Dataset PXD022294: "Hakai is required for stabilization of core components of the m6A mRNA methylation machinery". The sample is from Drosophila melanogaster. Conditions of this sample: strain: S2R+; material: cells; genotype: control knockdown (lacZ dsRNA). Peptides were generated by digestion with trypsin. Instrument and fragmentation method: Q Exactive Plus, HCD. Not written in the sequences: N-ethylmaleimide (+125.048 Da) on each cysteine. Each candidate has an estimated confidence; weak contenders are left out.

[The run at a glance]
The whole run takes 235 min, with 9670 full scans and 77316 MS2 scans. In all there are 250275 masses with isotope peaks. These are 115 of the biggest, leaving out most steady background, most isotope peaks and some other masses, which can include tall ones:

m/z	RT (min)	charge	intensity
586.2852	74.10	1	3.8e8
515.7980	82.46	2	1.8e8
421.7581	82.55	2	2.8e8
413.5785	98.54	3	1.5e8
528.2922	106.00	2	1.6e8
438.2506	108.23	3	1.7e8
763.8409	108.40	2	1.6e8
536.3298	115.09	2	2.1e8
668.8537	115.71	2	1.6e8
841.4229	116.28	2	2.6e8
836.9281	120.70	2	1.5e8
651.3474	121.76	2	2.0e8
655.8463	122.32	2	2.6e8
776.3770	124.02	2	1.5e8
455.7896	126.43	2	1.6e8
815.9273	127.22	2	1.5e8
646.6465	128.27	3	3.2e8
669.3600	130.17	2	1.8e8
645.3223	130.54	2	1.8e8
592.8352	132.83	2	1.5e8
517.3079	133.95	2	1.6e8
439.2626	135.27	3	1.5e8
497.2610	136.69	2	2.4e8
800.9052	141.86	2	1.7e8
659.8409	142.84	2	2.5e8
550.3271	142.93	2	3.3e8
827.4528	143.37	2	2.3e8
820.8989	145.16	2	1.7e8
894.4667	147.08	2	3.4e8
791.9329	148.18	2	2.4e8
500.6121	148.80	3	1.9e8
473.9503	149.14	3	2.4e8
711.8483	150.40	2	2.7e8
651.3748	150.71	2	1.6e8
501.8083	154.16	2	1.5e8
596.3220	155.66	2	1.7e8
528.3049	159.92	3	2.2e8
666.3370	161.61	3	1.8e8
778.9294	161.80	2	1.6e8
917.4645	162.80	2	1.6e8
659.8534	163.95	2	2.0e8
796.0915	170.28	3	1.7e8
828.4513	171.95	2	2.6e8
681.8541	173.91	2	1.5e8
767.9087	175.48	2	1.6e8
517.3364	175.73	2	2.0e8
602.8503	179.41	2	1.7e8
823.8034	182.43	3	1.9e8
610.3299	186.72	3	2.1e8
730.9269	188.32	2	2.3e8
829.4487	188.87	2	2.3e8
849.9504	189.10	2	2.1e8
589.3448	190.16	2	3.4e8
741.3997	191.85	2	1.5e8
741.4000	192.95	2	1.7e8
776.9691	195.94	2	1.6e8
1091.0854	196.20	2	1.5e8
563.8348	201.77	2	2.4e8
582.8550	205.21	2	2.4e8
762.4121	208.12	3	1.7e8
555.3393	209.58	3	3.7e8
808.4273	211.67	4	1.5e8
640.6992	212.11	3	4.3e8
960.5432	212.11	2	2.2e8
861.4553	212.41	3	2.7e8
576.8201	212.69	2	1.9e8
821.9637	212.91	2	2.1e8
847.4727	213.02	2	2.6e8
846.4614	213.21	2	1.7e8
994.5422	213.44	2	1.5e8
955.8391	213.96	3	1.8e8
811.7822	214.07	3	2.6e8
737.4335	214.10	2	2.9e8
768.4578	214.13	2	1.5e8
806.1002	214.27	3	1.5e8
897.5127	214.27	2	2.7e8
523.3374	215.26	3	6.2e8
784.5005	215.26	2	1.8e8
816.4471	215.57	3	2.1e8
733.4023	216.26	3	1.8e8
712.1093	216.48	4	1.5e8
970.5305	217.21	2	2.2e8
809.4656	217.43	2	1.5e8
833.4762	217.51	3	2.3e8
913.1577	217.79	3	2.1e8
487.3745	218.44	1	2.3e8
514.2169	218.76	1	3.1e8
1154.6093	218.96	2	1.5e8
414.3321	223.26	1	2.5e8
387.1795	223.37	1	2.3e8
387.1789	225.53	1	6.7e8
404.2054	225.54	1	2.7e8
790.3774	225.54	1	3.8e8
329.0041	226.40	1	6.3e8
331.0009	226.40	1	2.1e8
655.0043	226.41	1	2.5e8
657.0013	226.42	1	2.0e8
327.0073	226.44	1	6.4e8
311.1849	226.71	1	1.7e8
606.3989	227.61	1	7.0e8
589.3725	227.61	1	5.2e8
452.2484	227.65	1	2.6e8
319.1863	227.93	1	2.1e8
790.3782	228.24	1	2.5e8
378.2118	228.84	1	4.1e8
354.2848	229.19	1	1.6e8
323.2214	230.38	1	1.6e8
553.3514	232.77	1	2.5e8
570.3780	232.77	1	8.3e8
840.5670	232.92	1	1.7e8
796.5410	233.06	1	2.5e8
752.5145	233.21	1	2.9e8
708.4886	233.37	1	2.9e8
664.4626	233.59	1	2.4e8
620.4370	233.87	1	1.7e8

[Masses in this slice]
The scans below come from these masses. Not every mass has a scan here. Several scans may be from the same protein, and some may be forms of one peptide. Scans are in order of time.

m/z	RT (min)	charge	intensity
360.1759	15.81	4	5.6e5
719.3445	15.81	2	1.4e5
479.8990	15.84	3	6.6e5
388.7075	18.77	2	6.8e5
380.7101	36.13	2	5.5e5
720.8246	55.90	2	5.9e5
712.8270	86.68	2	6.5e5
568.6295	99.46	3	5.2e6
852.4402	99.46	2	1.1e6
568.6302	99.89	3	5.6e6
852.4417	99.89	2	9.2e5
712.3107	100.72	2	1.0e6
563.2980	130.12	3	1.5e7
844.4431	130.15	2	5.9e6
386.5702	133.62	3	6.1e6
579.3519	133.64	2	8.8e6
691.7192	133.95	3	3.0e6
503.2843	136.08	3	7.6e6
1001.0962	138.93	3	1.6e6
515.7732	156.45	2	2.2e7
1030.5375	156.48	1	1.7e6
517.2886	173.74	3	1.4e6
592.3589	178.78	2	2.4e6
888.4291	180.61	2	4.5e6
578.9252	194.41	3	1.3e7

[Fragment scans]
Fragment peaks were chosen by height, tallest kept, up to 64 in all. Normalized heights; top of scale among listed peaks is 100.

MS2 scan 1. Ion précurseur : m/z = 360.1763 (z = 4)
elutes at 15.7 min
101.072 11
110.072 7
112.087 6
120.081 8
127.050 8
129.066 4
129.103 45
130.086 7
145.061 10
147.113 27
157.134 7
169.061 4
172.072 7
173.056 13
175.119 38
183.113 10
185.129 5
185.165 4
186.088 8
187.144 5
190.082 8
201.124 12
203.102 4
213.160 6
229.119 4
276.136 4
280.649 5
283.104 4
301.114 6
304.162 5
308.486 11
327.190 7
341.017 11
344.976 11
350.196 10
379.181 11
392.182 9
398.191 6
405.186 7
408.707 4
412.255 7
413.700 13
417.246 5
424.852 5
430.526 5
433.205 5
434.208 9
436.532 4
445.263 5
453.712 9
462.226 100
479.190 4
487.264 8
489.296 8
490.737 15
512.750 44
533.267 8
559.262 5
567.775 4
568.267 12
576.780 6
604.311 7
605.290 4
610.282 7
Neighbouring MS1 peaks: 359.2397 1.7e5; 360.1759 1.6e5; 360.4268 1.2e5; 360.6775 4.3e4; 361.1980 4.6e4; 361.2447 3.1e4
Assignments: y1 (175.12) | y3 (445.26) | y4^2 (280.65) | y6^2 (413.70) | y6^3 (276.14) | y7^2 (462.23) | y7^3 (308.49) | y8^2 (512.75) | y9^2 (576.78) | y10^2 (605.29) | b2 (229.12) | y6-NH3^2 (405.19) | y7-NH3^2 (453.71) | y9-H2O^2 (567.78) | y9-NH3^2 (568.27) | a2 (201.12) | int. DG-CO (145.06) | int. DG (173.06) | int. GQ (186.09) | int. DGQ (301.11) | int. PHED (479.19) | imm Q (101.07) | imm H (110.07) | imm R-NH3 (112.09)
Leading candidate: LDGQTPHEDRNR
Conf.: confident, 99%
Alternatives: none close

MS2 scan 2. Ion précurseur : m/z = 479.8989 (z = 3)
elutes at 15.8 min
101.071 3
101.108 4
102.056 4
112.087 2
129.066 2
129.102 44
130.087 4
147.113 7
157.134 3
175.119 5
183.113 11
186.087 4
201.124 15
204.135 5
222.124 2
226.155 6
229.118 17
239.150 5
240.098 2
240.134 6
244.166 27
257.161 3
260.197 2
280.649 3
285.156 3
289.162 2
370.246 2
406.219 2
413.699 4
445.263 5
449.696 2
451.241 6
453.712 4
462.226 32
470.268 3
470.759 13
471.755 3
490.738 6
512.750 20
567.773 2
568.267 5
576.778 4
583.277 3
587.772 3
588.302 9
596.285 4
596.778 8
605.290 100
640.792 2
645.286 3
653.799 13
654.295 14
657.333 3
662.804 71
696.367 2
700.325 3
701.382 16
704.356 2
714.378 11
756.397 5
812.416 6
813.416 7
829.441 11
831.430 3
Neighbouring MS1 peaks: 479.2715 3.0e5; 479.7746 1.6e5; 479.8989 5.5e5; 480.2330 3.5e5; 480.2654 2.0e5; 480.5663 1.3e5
Same neutral mass as scan 1, in a different charge state and at about the same time. Recurring here: scan 1's y1, y3, y4^2, y6^2, y7^2, y8^2, y9^2 and y10^2.
Assignments: y1 (175.12) | y2 (289.16) | y3 (445.26) | y4^2 (280.65) | y6^2 (413.70) | y7^2 (462.23) | y8^2 (512.75) | y9^2 (576.78) | y10^2 (605.29) | y11^2 (662.80) | b2 (229.12) | y7-NH3^2 (453.71) | y9-H2O^2 (567.77) | y9-NH3^2 (568.27) | y10-H2O^2 (596.29) | y10-NH3^2 (596.78) | y11-H2O^2 (653.80) | y11-NH3^2 (654.30) | a2 (201.12) | int. GQ (186.09) | imm Q (101.07) | imm E (102.06) | imm R-NH3 (112.09)
Leading candidate: LDGQTPHEDRNR
Conf.: confident, 99%
Alternatives: none close

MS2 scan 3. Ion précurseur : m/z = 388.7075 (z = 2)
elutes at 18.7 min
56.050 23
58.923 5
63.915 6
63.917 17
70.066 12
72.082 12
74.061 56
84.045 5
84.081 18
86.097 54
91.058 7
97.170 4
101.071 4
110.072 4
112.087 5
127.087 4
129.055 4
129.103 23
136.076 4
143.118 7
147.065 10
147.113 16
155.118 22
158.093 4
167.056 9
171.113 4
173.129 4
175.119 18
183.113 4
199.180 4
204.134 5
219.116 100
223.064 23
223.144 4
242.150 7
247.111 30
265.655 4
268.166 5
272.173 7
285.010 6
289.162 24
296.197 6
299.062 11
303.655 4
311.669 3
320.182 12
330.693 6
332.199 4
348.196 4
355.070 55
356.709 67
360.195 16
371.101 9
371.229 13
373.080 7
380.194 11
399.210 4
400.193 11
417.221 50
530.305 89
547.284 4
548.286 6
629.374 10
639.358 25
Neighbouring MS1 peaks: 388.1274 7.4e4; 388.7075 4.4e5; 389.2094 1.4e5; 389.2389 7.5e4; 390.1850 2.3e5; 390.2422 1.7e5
Assignments: y1 (175.12) | y3 (289.16) | y4 (417.22) | y5 (530.31) | y5^2 (265.66) | y6 (629.37) | b2 (247.11) | b3 (360.20) | y1-NH3 (158.09) | y4-H2O (399.21) | y4-NH3 (400.19) | b2-CH4SO (183.11) | b3-CH4SO (296.20) | a2 (219.12) | a3 (332.20) | precursor-CH4SO^2 (356.71) | precursor-NH3^2 (380.19) | int. IQ (242.15) | imm V (72.08) | imm Q-NH3 (84.05) | imm L/I (86.10) | imm Q (101.07) | imm R-NH3 (112.09)
Leading candidate: M(+15.99)VIQGGR
Conf.: confident, 99%
Alternatives: none close

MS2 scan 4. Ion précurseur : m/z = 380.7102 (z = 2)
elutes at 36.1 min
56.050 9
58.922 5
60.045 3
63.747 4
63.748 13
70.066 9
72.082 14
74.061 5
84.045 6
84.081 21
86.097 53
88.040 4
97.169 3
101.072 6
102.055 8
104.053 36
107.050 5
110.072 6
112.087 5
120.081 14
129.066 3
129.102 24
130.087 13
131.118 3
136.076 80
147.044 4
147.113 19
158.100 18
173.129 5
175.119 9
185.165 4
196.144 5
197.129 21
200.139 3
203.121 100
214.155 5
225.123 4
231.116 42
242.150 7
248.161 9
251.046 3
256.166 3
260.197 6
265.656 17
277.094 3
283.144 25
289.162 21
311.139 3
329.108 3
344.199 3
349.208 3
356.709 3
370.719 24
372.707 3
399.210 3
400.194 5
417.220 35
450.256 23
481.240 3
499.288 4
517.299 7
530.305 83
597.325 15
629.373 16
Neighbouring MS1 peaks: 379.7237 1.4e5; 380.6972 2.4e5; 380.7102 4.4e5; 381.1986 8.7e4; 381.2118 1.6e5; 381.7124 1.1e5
Compared with scan 3, this peptide measures about 15.99 Da lighter. Recurring here: that scan's y1, y3, y4, y5, y5^2 and y6. Moved by the same mass: that scan's b2 to 231.12, b3 to 344.20.
Assignments: y1 (175.12) | y3 (289.16) | y4 (417.22) | y5 (530.31) | y5^2 (265.66) | y6 (629.37) | b2 (231.12) | b3 (344.20) | y4-H2O (399.21) | y4-NH3 (400.19) | a2 (203.12) | int. IQ-CO (214.16) | int. IQ (242.15) | imm V (72.08) | imm Q-NH3 (84.05) | imm L/I (86.10) | imm Q (101.07) | imm M (104.05) | imm R-NH3 (112.09)
Leading candidate: MVIQGGR
Conf.: confident, 98%
Alternatives: none close

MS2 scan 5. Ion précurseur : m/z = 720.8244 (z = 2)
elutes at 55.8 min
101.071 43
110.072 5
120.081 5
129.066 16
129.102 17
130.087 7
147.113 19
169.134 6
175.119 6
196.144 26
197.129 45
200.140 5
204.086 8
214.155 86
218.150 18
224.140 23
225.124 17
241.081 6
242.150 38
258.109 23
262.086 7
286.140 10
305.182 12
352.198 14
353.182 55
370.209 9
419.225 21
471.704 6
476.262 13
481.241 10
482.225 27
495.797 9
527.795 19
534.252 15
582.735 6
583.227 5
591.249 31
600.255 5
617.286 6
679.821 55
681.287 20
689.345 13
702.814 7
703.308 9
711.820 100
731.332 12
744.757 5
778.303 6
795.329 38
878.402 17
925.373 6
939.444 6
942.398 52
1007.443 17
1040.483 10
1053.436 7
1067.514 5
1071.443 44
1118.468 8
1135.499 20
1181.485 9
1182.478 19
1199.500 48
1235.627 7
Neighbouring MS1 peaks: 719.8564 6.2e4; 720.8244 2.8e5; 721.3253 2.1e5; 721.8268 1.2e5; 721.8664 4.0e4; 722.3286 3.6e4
Assignments: y1 (147.11) | y2 (218.15) | y3 (305.18) | y4 (419.23) | y5 (534.25) | y6 (681.29) | y7 (795.33) | y8 (942.40) | y8^2 (471.70) | y9 (1071.44) | y10 (1199.50) | y10^2 (600.26) | b2 (242.15) | b3 (370.21) | y1-H2O (129.10) | y1-NH3 (130.09) | y2-H2O (200.14) | y6-CH4SO (617.29) | y7-CH4SO (731.33) | y7-NH3 (778.30) | y8-CH4SO (878.40) | y8-NH3 (925.37) | y9-CH4SO (1007.44) | y9-H2O (1053.44) | y10-CH4SO (1135.50) | y10-H2O (1181.49) | y10-NH3 (1182.48) | y10-H2O^2 (591.25) | b2-H2O (224.14) | b2-NH3 (225.12) | b3-H2O (352.20) | b3-NH3 (353.18) | b4-H2O (481.24) | b4-NH3 (482.23) | a1 (101.07) | a2 (214.16) | precursor-H2O^2 (711.82) | int. QE (258.11) | int. NM(+15.99) (262.09) | imm F (120.08)
Leading candidate: QIQEFNM(+15.99)DNSAK
Conf.: confident, 99%
Alternatives: none close

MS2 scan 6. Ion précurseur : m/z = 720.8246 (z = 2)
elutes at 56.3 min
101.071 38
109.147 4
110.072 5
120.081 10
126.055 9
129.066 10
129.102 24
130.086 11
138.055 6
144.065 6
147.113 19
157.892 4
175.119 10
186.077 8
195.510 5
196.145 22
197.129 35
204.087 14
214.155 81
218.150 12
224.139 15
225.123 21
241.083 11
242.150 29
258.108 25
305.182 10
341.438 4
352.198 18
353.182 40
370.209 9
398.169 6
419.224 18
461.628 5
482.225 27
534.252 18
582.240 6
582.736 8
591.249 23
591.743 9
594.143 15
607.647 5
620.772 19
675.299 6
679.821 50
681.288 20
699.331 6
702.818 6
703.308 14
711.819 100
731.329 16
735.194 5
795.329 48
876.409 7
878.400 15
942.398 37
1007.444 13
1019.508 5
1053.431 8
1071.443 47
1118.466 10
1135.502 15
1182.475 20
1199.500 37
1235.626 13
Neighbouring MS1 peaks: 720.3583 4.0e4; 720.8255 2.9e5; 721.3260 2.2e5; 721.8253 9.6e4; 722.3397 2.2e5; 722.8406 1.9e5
The same precursor as scan 5 and at about the same time. Recurring here: that scan's y3, y4, y5, y6, y7, y8, y9 and y10.
Assignments: y1 (147.11) | y2 (218.15) | y3 (305.18) | y4 (419.22) | y5 (534.25) | y6 (681.29) | y7 (795.33) | y7^2 (398.17) | y8 (942.40) | y9 (1071.44) | y10 (1199.50) | b2 (242.15) | b3 (370.21) | y1-H2O (129.10) | y1-NH3 (130.09) | y7-CH4SO (731.33) | y8-CH4SO (878.40) | y9-CH4SO (1007.44) | y9-H2O (1053.43) | y10-CH4SO (1135.50) | y10-NH3 (1182.48) | y10-H2O^2 (591.25) | y10-NH3^2 (591.74) | b2-H2O (224.14) | b2-NH3 (225.12) | b3-H2O (352.20) | b3-NH3 (353.18) | b4-NH3 (482.23) | b9-H2O (1118.47) | a1 (101.07) | a2 (214.16) | precursor-H2O^2 (711.82) | int. QE (258.11) | imm F (120.08)
Leading candidate: QIQEFNM(+15.99)DNSAK
Conf.: confident, 99%
Alternatives: none close

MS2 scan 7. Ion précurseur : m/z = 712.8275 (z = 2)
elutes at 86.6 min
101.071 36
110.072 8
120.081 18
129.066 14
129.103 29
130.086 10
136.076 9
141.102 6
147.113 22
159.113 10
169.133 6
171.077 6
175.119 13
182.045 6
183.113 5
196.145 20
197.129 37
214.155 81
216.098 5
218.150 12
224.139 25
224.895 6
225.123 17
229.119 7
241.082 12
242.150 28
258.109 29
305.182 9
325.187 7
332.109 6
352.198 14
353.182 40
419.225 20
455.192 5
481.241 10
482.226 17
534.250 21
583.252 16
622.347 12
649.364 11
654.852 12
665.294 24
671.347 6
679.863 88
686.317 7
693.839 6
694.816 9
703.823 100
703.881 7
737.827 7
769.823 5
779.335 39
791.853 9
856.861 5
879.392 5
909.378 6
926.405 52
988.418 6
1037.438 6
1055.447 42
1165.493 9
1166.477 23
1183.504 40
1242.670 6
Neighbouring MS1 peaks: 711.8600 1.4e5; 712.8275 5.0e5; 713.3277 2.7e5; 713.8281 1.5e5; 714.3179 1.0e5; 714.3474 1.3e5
Relative to scan 5, this peptide measures about 15.99 Da lighter. Shared peaks include that scan's b2, y1, y2, y3, y4 and y5. Shifted by that mass: that scan's y6 to 665.29, y7 to 779.34, y8 to 926.41, y9 to 1055.45, y10 to 1183.50.
Assignments: y1 (147.11) | y2 (218.15) | y3 (305.18) | y4 (419.23) | y5 (534.25) | y6 (665.29) | y7 (779.34) | y8 (926.41) | y9 (1055.45) | y10 (1183.50) | b2 (242.15) | y1-H2O (129.10) | y1-NH3 (130.09) | y8-NH3 (909.38) | y8-NH3^2 (455.19) | y9-H2O (1037.44) | y10-H2O (1165.49) | y10-NH3 (1166.48) | y10-H2O^2 (583.25) | b2-H2O (224.14) | b2-NH3 (225.12) | b3-H2O (352.20) | b3-NH3 (353.18) | b4-H2O (481.24) | b4-NH3 (482.23) | b8-H2O (988.42) | a1 (101.07) | a2 (214.16) | precursor-H2O^2 (703.82) | int. QE (258.11) | imm F (120.08)
Leading candidate: QIQEFNMDNSAK
Conf.: confident, 99%
Alternatives: none close

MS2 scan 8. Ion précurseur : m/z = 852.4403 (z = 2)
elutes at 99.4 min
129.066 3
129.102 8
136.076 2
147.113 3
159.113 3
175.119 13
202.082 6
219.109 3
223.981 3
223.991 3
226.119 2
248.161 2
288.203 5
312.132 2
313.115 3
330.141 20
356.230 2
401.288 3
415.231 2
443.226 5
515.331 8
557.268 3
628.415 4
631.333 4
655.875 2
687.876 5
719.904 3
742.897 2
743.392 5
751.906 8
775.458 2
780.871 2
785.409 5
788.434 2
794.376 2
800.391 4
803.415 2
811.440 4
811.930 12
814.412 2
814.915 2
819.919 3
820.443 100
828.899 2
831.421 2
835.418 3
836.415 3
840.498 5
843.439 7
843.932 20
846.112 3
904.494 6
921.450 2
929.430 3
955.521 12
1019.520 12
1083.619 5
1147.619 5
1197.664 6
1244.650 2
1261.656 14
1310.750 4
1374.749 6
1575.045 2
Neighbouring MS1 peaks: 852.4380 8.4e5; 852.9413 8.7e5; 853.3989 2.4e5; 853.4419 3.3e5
Assignments: y1 (175.12) | y2 (288.20) | y3 (401.29) | y4 (515.33) | y5 (628.42) | y6 (775.46) | y7 (904.49) | y8 (1019.52) | y9 (1147.62) | y10 (1261.66) | y10^2 (631.33) | y11 (1374.75) | y11^2 (687.88) | y12^2 (751.91) | b2 (202.08) | b3 (330.14) | b4 (443.23) | b5 (557.27) | b7 (800.39) | b8 (929.43) | y7-CH4SO (840.50) | y8-CH4SO (955.52) | y9-CH4SO (1083.62) | y10-CH4SO (1197.66) | y11-CH4SO (1310.75) | y11-CH4SO^2 (655.88) | y12-CH4SO^2 (719.90) | y12-H2O^2 (742.90) | y12-NH3^2 (743.39) | b3-H2O (312.13) | b3-NH3 (313.12) | a4 (415.23) | precursor-CH4SO^2 (820.44) | precursor-H2O^2 (843.44) | precursor-NH3^2 (843.93) | int. LNK (356.23)
Leading candidate: SNQLNKDEM(+15.99)LNIIR
Conf.: confident, 99%
Alternatives: none close

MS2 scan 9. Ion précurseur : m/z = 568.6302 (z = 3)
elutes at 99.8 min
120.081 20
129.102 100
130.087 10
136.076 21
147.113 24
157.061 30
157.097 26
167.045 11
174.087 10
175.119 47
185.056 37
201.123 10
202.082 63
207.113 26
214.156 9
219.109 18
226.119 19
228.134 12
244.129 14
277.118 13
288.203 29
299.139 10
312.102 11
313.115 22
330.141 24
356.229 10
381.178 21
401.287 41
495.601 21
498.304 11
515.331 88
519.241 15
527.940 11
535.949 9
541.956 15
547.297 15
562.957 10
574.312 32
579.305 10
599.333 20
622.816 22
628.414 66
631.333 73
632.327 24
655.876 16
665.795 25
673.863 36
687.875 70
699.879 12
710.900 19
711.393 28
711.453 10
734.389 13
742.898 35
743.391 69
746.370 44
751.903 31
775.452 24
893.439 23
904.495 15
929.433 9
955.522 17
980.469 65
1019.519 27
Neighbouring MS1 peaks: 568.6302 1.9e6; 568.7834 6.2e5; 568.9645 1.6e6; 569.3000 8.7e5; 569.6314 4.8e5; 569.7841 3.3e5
The same neutral mass as scan 8, at another charge and at about the same time. The peaks in common include that scan's y4, y5, y6, y7, y8, y10^2, y11^2 and y12^2.
Assignments: y1 (175.12) | y2 (288.20) | y3 (401.29) | y4 (515.33) | y5 (628.41) | y6 (775.45) | y7 (904.50) | y8 (1019.52) | y9^2 (574.31) | y10^2 (631.33) | y11^2 (687.88) | y12^2 (751.90) | b2 (202.08) | b3 (330.14) | b8 (929.43) | y4-NH3 (498.30) | y6-CH4SO (711.45) | y8-CH4SO (955.52) | y10-CH4SO^2 (599.33) | y10-NH3^2 (622.82) | y11-CH4SO^2 (655.88) | y12-H2O^2 (742.90) | y12-NH3^2 (743.39) | b2-NH3 (185.06) | b3-NH3 (313.12) | a2 (174.09) | precursor-CH4SO^3 (547.30) | precursor-NH3^3 (562.96) | int. LN (228.13) | int. KD (244.13) | int. LNK (356.23)
Leading candidate: SNQLNKDEM(+15.99)LNIIR
Conf.: confident, 99%
Alternatives: none close

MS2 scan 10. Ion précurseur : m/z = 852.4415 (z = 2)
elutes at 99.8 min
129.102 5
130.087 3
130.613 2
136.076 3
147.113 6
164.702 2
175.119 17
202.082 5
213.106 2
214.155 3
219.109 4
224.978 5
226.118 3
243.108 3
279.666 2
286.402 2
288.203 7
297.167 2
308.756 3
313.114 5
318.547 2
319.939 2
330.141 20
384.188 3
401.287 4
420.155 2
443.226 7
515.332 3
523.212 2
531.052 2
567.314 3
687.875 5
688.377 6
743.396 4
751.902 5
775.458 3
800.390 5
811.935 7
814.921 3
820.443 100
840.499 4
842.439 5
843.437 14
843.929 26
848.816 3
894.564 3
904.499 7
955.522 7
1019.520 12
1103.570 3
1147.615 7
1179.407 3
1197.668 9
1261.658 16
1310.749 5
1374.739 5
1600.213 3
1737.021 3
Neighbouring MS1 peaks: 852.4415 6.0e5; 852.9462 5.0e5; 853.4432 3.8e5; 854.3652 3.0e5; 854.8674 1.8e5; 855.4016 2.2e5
Same neutral mass as scan 9, in a different charge state and at about the same time. Recurring here: that scan's y2, y3, y4, y6, y7, y8, y11^2 and y12^2.
Assignments: y1 (175.12) | y2 (288.20) | y3 (401.29) | y4 (515.33) | y6 (775.46) | y7 (904.50) | y8 (1019.52) | y9 (1147.62) | y10 (1261.66) | y11 (1374.74) | y11^2 (687.88) | y12^2 (751.90) | b2 (202.08) | b3 (330.14) | b4 (443.23) | b7 (800.39) | y7-CH4SO (840.50) | y8-CH4SO (955.52) | y10-CH4SO (1197.67) | y11-CH4SO (1310.75) | y12-NH3^2 (743.40) | b3-NH3 (313.11) | precursor-CH4SO^2 (820.44) | precursor-H2O^2 (843.44) | precursor-NH3^2 (843.93) | int. NQ (243.11) | y11^2+i (688.38)
Leading candidate: SNQLNKDEM(+15.99)LNIIR
Conf.: confident, 99%
Alternatives: none close

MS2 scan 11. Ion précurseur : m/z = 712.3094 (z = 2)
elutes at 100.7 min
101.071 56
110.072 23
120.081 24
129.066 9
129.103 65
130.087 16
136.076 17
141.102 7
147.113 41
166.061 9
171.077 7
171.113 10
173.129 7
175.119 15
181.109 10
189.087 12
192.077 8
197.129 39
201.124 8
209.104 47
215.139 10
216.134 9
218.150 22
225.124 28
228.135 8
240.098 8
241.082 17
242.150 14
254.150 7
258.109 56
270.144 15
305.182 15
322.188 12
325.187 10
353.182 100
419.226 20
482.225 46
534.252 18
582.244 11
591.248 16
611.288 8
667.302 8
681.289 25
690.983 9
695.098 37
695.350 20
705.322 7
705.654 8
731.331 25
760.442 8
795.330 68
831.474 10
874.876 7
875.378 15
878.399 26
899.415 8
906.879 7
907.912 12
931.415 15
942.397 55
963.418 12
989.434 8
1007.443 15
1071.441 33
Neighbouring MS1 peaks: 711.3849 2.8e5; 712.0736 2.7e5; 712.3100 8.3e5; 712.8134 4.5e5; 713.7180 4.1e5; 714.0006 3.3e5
Relative to scan 5, the neutral mass is about 17.03 Da lighter. Recurring here: that scan's y2, y3, y4, y5, y6, y7, y8 and y9. Shifted by that mass: scan 5's b2 to 225.12, b3 to 353.18.
Assignments: y1 (147.11) | y2 (218.15) | y3 (305.18) | y4 (419.23) | y5 (534.25) | y6 (681.29) | y7 (795.33) | y8 (942.40) | y9 (1071.44) | b2 (225.12) | b3 (353.18) | b4 (482.23) | y1-H2O (129.10) | y1-NH3 (130.09) | y2-NH3 (201.12) | y7-CH4SO (731.33) | y8-CH4SO (878.40) | y9-CH4SO (1007.44) | y10-H2O^2 (591.25) | b5-H2O (611.29) | a2 (197.13) | a3 (325.19) | int. QE-H2O (240.10) | int. IQ (242.15) | int. QE (258.11) | imm Q (101.07) | imm F (120.08)
Leading candidate: (-17.03)-QIQEFNM(+15.99)DNSAK
Conf.: confident, 99%
Alternatives: none close

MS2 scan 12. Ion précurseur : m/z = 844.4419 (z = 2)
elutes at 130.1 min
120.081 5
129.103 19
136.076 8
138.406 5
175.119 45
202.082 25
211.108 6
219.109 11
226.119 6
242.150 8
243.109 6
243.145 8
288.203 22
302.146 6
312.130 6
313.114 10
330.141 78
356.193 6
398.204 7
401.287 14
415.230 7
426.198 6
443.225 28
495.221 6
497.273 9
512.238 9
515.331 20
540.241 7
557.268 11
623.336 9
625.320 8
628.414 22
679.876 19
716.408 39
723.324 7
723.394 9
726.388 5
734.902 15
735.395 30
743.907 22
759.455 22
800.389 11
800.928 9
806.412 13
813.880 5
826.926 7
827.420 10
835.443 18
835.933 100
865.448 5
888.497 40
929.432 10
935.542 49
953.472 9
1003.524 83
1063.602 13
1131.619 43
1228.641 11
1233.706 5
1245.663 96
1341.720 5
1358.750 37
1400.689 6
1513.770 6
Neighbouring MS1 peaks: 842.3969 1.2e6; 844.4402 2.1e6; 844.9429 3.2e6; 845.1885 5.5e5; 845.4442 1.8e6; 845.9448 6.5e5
Compared with scan 8, this peptide measures about 16.00 Da lighter. Recurring here: scan 8's b5, b7, b8, y1, y2, y3, y4 and y5. Shifted by that mass: that scan's y6 to 759.46, y7 to 888.50, y8 to 1003.52, y9 to 1131.62, y10 to 1245.66.
Assignments: y1 (175.12) | y2 (288.20) | y3 (401.29) | y4 (515.33) | y5 (628.41) | y6 (759.46) | y7 (888.50) | y8 (1003.52) | y9 (1131.62) | y10 (1245.66) | y10^2 (623.34) | y11 (1358.75) | y11^2 (679.88) | y12^2 (743.91) | y13^2 (800.93) | b2 (202.08) | b3 (330.14) | b4 (443.23) | b5 (557.27) | b7 (800.39) | b8 (929.43) | b12 (1400.69) | b13 (1513.77) | y10-NH3 (1228.64) | y11-NH3 (1341.72) | y12-H2O^2 (734.90) | y12-NH3^2 (735.40) | b3-H2O (312.13) | b3-NH3 (313.11) | b4-NH3 (426.20) | b5-NH3 (540.24) | a3 (302.15) | a4 (415.23) | precursor-H2O^2 (835.44) | precursor-NH3^2 (835.93) | int. QL (242.15) | int. NQ (243.11) | int. NK (243.15) | int. NQL (356.19)
Leading candidate: SNQLNKDEMLNIIR
Conf.: confident, 99%
Alternatives: none close

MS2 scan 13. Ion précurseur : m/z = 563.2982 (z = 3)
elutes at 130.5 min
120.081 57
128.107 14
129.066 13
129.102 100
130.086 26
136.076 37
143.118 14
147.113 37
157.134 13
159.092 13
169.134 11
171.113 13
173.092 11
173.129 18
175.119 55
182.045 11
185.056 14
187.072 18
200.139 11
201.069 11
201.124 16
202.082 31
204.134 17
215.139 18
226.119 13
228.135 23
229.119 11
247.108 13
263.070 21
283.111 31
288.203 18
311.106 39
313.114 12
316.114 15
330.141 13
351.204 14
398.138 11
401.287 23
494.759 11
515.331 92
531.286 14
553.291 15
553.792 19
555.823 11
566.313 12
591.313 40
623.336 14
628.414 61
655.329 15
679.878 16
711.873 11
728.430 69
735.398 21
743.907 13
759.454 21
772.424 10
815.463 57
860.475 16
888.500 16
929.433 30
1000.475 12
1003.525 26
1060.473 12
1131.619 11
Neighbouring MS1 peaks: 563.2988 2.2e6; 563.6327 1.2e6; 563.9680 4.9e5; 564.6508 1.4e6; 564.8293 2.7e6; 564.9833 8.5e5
Same neutral mass as scan 12, at another charge and at about the same time. Shared peaks include that scan's y5, y6, y7, y8, y9, y10^2, y11^2 and y12^2.
Assignments: y1 (175.12) | y2 (288.20) | y3 (401.29) | y4 (515.33) | y5 (628.41) | y6 (759.45) | y7 (888.50) | y8 (1003.53) | y9 (1131.62) | y9^2 (566.31) | y10^2 (623.34) | y11^2 (679.88) | y12^2 (743.91) | b2 (202.08) | b3 (330.14) | b8 (929.43) | b9 (1060.47) | y12-NH3^2 (735.40) | b2-NH3 (185.06) | b3-NH3 (313.11)
Leading candidate: SNQLNKDEMLNIIR
Conf.: confident, 99%
Alternatives: none close

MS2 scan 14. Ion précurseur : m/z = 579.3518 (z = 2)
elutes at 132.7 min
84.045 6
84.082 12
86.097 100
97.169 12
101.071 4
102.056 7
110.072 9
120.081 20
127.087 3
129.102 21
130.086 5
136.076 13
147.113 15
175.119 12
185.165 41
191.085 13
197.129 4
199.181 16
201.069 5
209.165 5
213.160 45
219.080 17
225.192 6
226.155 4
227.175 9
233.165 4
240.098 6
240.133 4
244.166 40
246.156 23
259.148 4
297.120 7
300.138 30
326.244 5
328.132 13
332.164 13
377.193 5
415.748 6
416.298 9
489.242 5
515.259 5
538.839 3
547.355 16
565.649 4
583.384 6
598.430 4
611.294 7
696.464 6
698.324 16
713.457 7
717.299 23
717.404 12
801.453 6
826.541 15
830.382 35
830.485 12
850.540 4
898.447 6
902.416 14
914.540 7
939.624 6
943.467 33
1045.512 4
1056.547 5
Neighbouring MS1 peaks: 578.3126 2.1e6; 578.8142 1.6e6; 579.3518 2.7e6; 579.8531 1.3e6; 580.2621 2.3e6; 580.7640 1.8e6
Assignments: y1 (147.11) | y2 (244.17) | y5 (598.43) | y6 (713.46) | y7 (826.54) | y8 (939.62) | b2 (219.08) | b3 (332.16) | b7 (801.45) | b8 (914.54) | y1-H2O (129.10) | y1-NH3 (130.09) | y2-H2O (226.16) | b2-H2O (201.07) | b8-CH4SO (850.54) | a2 (191.09) | precursor-CH4SO^2 (547.36) | imm K-NH3 (84.08) | imm L/I (86.10)
Leading candidate: M(+15.99)AILDKLLPK
Conf.: confident, 99%
Alternatives: none close
Looks chimeric with: VLILCQDAR, 2+, precursor 578.31. Ions: y1 (175.12) | b2 (213.16) | y2 (246.16) | b3 (326.24) | y4 (489.24) | y5 (717.30) | y6 (830.38) | y7 (943.47) | y8 (1056.55)

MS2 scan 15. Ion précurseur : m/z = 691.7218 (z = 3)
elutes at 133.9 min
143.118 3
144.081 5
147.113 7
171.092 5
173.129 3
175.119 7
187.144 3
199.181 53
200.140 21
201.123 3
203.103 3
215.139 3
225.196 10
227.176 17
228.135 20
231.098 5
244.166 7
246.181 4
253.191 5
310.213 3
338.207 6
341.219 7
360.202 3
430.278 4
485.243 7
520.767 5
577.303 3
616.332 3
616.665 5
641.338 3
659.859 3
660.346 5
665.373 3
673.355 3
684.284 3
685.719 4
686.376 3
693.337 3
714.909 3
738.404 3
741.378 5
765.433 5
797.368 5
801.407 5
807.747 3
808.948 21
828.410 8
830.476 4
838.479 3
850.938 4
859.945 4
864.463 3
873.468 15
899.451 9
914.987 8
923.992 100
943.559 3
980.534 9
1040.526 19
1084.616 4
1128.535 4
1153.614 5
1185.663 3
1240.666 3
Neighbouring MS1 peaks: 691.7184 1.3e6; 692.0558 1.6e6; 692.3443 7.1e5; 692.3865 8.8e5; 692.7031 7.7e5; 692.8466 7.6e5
Assignments: y1 (147.11) | y2 (246.18) | y7 (830.48) | y8 (943.56) | y11^2 (665.37) | y12^2 (714.91) | y13^2 (765.43) | y14^2 (808.95) | y16^2 (923.99) | y16^3 (616.33) | y17^2 (980.53) | b2 (227.18) | y15-H2O^2 (864.46) | y16-H2O^2 (914.99) | b3-H2O (310.21) | a2 (199.18) | precursor-H2O^3 (685.72) | int. TV-CO (173.13) | int. IT-CO (187.14) | int. TV (201.12) | int. TE-CO (203.10) | int. IT (215.14) | int. TE (231.10) | y16^3+i (616.67)
Leading candidate: LITESTVEEKIVERAEVK
Conf.: confident, 99%
Alternatives: none close

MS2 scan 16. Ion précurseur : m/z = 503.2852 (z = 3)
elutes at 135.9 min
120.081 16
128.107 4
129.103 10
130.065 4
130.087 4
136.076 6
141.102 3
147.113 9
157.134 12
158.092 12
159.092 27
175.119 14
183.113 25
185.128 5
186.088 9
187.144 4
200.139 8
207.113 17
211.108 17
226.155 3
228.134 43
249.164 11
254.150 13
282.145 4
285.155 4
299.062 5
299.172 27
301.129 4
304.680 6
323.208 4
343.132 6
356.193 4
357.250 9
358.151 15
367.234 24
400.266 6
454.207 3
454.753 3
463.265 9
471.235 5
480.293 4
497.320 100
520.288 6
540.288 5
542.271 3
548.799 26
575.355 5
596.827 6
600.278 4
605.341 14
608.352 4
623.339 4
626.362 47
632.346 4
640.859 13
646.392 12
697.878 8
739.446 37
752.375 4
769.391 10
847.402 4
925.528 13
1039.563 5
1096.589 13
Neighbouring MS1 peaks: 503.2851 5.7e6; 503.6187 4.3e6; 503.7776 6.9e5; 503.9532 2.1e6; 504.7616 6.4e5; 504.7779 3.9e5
Assignments: y1 (175.12) | y3 (400.27) | y4 (497.32) | y4^2 (249.16) | y5 (626.36) | y6 (739.45) | y7 (925.53) | y7^2 (463.27) | y8 (1039.56) | y8^2 (520.29) | y9 (1096.59) | y9^2 (548.80) | y10^2 (605.34) | y11^2 (640.86) | y12^2 (697.88) | b2 (228.13) | b3 (299.17) | y1-NH3 (158.09) | y4-NH3 (480.29) | y5-H2O (608.35) | y5-H2O^2 (304.68) | y7-NH3^2 (454.75) | y9-NH3^2 (540.29) | y10-NH3^2 (596.83) | y11-NH3^2 (632.35) | b2-NH3 (211.11) | b3-NH3 (282.15) | b7-NH3 (752.38) | a2 (200.14) | int. AL-CO (157.13) | int. AL (185.13) | int. NA (186.09) | int. PK (226.16) | int. LGN (285.16) | int. NW (301.13) | int. PPK (323.21) | int. NALG (356.19) | int. GNW (358.15) | int. LGNW (471.24) | imm W (159.09)
Leading candidate: LNALGNWIEPPKR
Conf.: confident, 99%
Alternatives: none close

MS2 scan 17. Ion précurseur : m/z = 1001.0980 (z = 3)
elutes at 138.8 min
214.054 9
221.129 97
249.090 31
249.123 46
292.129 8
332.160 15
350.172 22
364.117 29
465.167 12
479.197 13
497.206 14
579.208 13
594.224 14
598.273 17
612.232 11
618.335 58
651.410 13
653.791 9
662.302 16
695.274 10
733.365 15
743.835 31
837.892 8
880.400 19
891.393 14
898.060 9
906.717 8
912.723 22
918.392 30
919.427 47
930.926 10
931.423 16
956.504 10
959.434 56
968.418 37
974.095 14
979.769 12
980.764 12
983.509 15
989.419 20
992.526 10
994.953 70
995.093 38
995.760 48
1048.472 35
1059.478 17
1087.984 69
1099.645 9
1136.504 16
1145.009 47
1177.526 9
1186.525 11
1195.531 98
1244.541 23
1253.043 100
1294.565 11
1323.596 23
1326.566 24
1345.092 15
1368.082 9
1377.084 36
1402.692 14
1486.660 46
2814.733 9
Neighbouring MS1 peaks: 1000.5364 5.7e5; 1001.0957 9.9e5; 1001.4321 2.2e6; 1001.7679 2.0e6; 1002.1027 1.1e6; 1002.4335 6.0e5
Assignments: y4 (618.34) | y5 (733.37) | y7 (919.43) | y8 (1048.47) | y9 (1195.53) | y9^2 (598.27) | y10 (1323.60) | y10^2 (662.30) | y11 (1486.66) | y11^2 (743.84) | y14^2 (880.40) | y15^2 (930.93) | y16^2 (959.43) | y17^2 (994.95) | y18^2 (1059.48) | y19^2 (1087.98) | y20^2 (1145.01) | y22^2 (1253.04) | y23^2 (1326.57) | y24^2 (1377.08) | y24^3 (918.39) | b2 (249.12) | b3 (350.17) | b4 (497.21) | b5 (612.23) | y9-H2O (1177.53) | y10-NH3^2 (653.79) | y20-NH3^2 (1136.50) | y21-H2O^2 (1186.53) | y22-NH3^2 (1244.54) | y23-CH4SO^2 (1294.57) | y24-CH4SO^2 (1345.09) | y24-H2O^2 (1368.08) | b3-H2O (332.16) | b4-H2O (479.20) | b5-H2O (594.22) | b6-H2O (695.27) | a2 (221.13) | precursor-CH4SO^3 (979.77) | precursor-H2O^3 (995.09) | int. TM(+15.99) (249.09) | int. YQ (292.13) | int. TM(+15.99)D (364.12) | int. TM(+15.99)DT (465.17) | y15^2+i (931.42)
Leading candidate: TFTM(+15.99)DTNGEAGTSSVYQFEGEDWREK
Conf.: confident, 99%
Alternatives: none close

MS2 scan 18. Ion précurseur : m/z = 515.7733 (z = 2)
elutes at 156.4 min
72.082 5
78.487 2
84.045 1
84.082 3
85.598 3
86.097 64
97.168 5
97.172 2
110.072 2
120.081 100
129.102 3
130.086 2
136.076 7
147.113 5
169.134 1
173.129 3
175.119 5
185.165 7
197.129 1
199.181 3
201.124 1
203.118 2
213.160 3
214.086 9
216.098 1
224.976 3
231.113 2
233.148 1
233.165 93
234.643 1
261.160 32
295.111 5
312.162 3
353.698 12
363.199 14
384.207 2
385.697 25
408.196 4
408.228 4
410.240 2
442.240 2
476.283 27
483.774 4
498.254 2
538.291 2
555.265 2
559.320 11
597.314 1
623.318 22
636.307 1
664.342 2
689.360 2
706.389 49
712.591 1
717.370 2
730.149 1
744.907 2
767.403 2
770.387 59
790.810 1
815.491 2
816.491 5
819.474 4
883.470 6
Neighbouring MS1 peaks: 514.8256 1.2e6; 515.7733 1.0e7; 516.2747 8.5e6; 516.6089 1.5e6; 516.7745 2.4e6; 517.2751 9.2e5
Assignments: y1 (175.12) | y3 (363.20) | y4 (476.28) | y5 (623.32) | y5^2 (312.16) | y6 (770.39) | y6^2 (385.70) | y7 (883.47) | y7^2 (442.24) | b2 (261.16) | b3 (408.23) | b4 (555.27) | y5-CH4SO (559.32) | y6-CH4SO (706.39) | y6-CH4SO^2 (353.70) | y7-CH4SO (819.47) | y7-CH4SO^2 (410.24) | a2 (233.17) | precursor-CH4SO^2 (483.77) | int. LS-CO (173.13) | int. LS (201.12) | int. FM(+15.99) (295.11) | int. LFM(+15.99) (408.20) | imm L/I (86.10) | imm F (120.08)
Leading candidate: FLFM(+15.99)LSTR
Conf.: confident, 99%
Alternatives: none close

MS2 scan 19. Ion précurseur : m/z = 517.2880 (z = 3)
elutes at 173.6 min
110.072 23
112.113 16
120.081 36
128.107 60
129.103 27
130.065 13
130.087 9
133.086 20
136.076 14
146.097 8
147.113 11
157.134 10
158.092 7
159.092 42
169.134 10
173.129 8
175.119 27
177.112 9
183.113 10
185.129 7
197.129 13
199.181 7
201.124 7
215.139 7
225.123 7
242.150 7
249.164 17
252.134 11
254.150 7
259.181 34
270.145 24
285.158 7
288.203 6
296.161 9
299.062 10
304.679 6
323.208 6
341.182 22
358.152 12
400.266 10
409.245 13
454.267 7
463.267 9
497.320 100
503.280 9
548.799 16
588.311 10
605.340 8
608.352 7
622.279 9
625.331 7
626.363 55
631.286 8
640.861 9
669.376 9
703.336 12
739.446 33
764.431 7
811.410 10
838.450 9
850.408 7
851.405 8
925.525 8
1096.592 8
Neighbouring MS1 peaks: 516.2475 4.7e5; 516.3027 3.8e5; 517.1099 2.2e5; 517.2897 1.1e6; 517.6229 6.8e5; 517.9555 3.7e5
Relative to scan 16, the neutral mass is about 42.01 Da heavier. The peaks in common include that scan's y5, y6, y7, y7^2, y9, y9^2, y10^2 and y11^2. Moved by the same mass: that scan's b2 to 270.15, b3 to 341.18.
Assignments: y1 (175.12) | y3 (400.27) | y4 (497.32) | y4^2 (249.16) | y5 (626.36) | y6 (739.45) | y7 (925.53) | y7^2 (463.27) | y9 (1096.59) | y9^2 (548.80) | y10^2 (605.34) | y11^2 (640.86) | b2 (270.15) | b3 (341.18) | b4 (454.27) | b6 (625.33) | b7 (811.41) | y1-NH3 (158.09) | y5-H2O (608.35) | y5-H2O^2 (304.68) | b2-H2O (252.13) | a1 (128.11) | a2 (242.15) | int. AL-CO (157.13) | int. AL (185.13) | int. LGN (285.16) | int. PPK (323.21) | int. GNW (358.15) | imm W (159.09)
Leading candidate: (+42.01)-LNALGNWIEPPKR
Conf.: fairly confident, 85%
Alternatives: something unlisted (doubtful, 15%)

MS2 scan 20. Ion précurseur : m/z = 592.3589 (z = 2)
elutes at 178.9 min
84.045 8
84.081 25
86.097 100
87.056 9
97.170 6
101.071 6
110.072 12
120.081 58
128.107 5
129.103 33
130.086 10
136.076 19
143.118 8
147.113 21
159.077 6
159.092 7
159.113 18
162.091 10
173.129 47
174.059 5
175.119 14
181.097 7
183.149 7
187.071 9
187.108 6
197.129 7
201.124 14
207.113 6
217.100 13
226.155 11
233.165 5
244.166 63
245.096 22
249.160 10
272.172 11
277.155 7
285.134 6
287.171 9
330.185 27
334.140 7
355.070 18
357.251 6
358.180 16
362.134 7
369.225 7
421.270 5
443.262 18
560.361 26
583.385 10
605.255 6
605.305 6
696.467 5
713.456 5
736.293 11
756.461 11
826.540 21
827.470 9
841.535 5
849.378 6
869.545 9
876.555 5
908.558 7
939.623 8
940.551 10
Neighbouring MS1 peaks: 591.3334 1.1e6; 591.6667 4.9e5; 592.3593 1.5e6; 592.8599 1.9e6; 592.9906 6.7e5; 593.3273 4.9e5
Compared with scan 14, the neutral mass is about 26.01 Da heavier. The peaks in common include scan 14's y1, y2, y6, y7 and y8. Moved by the same mass: that scan's b2 to 245.10, b3 to 358.18, b7 to 827.47, b8 to 940.55.
Assignments: y1 (147.11) | y2 (244.17) | y3 (357.25) | y6 (713.46) | y7 (826.54) | y8 (939.62) | b1 (174.06) | b2 (245.10) | b3 (358.18) | b7 (827.47) | b8 (940.55) | y1-H2O (129.10) | y1-NH3 (130.09) | y2-H2O (226.16) | a2 (217.10) | a3 (330.19) | imm K-NH3 (84.08) | imm L/I (86.10)
Leading candidate: (+42.01)-MAILDKLLPK
Conf.: fairly confident, 85%
Alternatives: something unlisted (doubtful, 15%)

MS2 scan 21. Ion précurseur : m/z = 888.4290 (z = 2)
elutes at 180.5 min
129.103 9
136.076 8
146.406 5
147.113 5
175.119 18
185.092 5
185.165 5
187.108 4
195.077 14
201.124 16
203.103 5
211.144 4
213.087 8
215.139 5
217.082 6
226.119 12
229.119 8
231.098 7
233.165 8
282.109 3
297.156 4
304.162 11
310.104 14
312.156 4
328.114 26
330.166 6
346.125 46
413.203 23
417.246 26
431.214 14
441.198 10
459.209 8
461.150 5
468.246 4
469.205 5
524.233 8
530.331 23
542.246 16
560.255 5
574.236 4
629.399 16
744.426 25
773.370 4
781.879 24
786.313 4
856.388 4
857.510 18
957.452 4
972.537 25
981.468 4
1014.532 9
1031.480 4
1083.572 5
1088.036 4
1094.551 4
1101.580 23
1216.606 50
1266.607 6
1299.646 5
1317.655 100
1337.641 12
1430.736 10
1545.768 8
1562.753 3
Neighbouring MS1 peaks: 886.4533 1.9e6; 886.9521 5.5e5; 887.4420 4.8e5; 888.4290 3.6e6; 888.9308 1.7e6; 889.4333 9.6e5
Assignments: y1 (175.12) | y2 (304.16) | y3 (417.25) | y4 (530.33) | y5 (629.40) | y6 (744.43) | y7 (857.51) | y8 (972.54) | y9 (1101.58) | y10 (1216.61) | y11 (1317.66) | y12 (1430.74) | y13 (1545.77) | b2 (231.10) | b3 (346.13) | b4 (459.21) | b5 (560.26) | y9-H2O (1083.57) | y11-H2O (1299.65) | b2-H2O (213.09) | b3-H2O (328.11) | b4-H2O (441.20) | b5-H2O (542.25) | b7-H2O (786.31) | a2 (203.10) | a4 (431.21) | int. DI-CO (201.12) | int. IT (215.14) | int. TD (217.08) | int. DI (229.12) | int. TDI-H2O (312.16) | int. TDI (330.17) | int. TDED (461.15)
Leading candidate: ETDITDEDIDVILER
Conf.: confident, 99%
Alternatives: none close

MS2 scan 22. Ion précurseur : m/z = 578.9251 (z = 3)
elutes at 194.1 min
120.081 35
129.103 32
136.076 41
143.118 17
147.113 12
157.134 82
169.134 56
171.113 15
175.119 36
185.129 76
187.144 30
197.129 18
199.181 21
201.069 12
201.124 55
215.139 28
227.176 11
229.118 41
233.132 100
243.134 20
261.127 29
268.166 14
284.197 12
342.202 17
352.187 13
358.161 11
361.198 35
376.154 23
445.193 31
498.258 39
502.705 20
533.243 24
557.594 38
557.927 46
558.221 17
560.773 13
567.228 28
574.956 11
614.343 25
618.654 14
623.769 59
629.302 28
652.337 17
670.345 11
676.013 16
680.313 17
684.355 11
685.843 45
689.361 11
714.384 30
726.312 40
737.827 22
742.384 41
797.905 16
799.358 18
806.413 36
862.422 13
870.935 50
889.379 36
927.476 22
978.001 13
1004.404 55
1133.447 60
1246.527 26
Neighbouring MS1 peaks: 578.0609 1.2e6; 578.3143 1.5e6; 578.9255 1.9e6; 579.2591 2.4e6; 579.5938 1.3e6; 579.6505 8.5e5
Assignments: y1 (175.12) | y2 (361.20) | y3 (498.26) | y4 (726.31) | y5 (889.38) | y5^2 (445.19) | y6 (1004.40) | y6^2 (502.71) | y7 (1133.45) | y7^2 (567.23) | y8 (1246.53) | y8^2 (623.77) | y9^2 (680.31) | y10^2 (737.83) | b2 (261.13) | b3 (376.15) | y7-H2O^2 (558.22) | b2-CH4SO (197.13) | a2 (233.13) | precursor-CH4SO^3 (557.59) | int. LDI (342.20) | int. LED (358.16) | imm Y (136.08) | precursor-CH4SO^3+i (557.93)
Leading candidate: M(+15.99)LDILEDYCHWR
Conf.: confident, 99%
Alternatives: none close

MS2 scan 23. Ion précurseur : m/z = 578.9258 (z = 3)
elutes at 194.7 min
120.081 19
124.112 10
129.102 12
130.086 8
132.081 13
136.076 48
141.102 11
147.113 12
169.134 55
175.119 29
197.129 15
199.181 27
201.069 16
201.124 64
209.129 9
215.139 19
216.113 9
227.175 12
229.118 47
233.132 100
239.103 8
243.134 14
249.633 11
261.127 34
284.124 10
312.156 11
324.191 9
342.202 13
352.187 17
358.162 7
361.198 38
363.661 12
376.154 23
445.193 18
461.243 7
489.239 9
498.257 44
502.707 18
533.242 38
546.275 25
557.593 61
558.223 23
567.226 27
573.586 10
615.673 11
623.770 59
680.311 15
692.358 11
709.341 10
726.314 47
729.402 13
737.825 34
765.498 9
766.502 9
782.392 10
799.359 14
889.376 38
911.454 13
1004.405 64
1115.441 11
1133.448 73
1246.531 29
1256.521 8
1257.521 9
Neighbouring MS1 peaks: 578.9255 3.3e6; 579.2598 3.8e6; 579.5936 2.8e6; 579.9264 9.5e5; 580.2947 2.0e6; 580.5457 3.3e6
Same precursor as scan 22. Shared peaks include scan 22's y6, y6^2, y7, y7^2, y8, y8^2, y9^2 and y10^2.
Assignments: y1 (175.12) | y2 (361.20) | y3 (498.26) | y3^2 (249.63) | y4 (726.31) | y4^2 (363.66) | y5 (889.38) | y5^2 (445.19) | y6 (1004.41) | y6^2 (502.71) | y7 (1133.45) | y7^2 (567.23) | y8 (1246.53) | y8^2 (623.77) | y9^2 (680.31) | y10^2 (737.83) | b2 (261.13) | b3 (376.15) | b4 (489.24) | y7-H2O (1115.44) | y7-H2O^2 (558.22) | b2-CH4SO (197.13) | b3-CH4SO (312.16) | b7-CH4SO (782.39) | a2 (233.13) | a4 (461.24) | precursor-CH4SO^3 (557.59) | int. IL-CO (199.18) | int. LD-CO (201.12) | int. LE-CO (215.14) | int. IL (227.18) | int. LD (229.12) | int. LE (243.13) | int. LDI (342.20) | int. LED (358.16) | imm Y (136.08)
Leading candidate: M(+15.99)LDILEDYCHWR
Conf.: confident, 99%
Alternatives: none close

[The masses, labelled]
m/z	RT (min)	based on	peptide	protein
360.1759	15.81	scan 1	LDGQTPHEDRNR	Iswi
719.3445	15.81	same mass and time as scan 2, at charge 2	LDGQTPHEDRNR	Iswi
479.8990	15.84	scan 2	LDGQTPHEDRNR	Iswi
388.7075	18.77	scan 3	M(+15.99)VIQGGR	Iswi
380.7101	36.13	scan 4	MVIQGGR	Iswi
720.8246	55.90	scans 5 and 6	QIQEFNM(+15.99)DNSAK	Iswi
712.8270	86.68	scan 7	QIQEFNMDNSAK	Iswi
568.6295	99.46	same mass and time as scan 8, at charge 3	SNQLNKDEM(+15.99)LNIIR	Iswi
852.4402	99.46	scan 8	SNQLNKDEM(+15.99)LNIIR	Iswi
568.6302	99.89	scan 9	SNQLNKDEM(+15.99)LNIIR	Iswi
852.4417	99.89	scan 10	SNQLNKDEM(+15.99)LNIIR	Iswi
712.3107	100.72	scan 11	(-17.03)-QIQEFNM(+15.99)DNSAK	Iswi
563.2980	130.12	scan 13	SNQLNKDEMLNIIR	Iswi
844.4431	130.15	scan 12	SNQLNKDEMLNIIR	Iswi
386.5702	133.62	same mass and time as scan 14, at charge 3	M(+15.99)AILDKLLPK	Iswi
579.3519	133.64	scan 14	M(+15.99)AILDKLLPK	Iswi
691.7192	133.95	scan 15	LITESTVEEKIVERAEVK	Iswi
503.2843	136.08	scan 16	LNALGNWIEPPKR	Iswi
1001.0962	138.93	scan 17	TFTM(+15.99)DTNGEAGTSSVYQFEGEDWREK	Iswi
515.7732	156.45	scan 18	FLFM(+15.99)LSTR	Iswi
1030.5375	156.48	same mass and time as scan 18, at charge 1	FLFM(+15.99)LSTR	Iswi
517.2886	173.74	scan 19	(+42.01)-LNALGNWIEPPKR	Iswi
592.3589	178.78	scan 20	(+42.01)-MAILDKLLPK	Iswi
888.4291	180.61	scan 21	ETDITDEDIDVILER	Iswi
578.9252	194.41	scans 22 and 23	M(+15.99)LDILEDYCHWR	Iswi

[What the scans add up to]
- Scans 1, 2, 3, 4, 5, 6, 7, 8, 9, 10, 11, 12, 13, 14, 15, 16, 17, 18, 19, 20, 21, 22 and 23: 11 peptides of Chromatin-remodeling complex ATPase chain Iswi (Iswi, Q24368). These scans cover residues 433-442, 459-470, 477-508, 555-572, 578-584, 590-603, 614-628, 650-675 and 678-690 of its 1027 residues.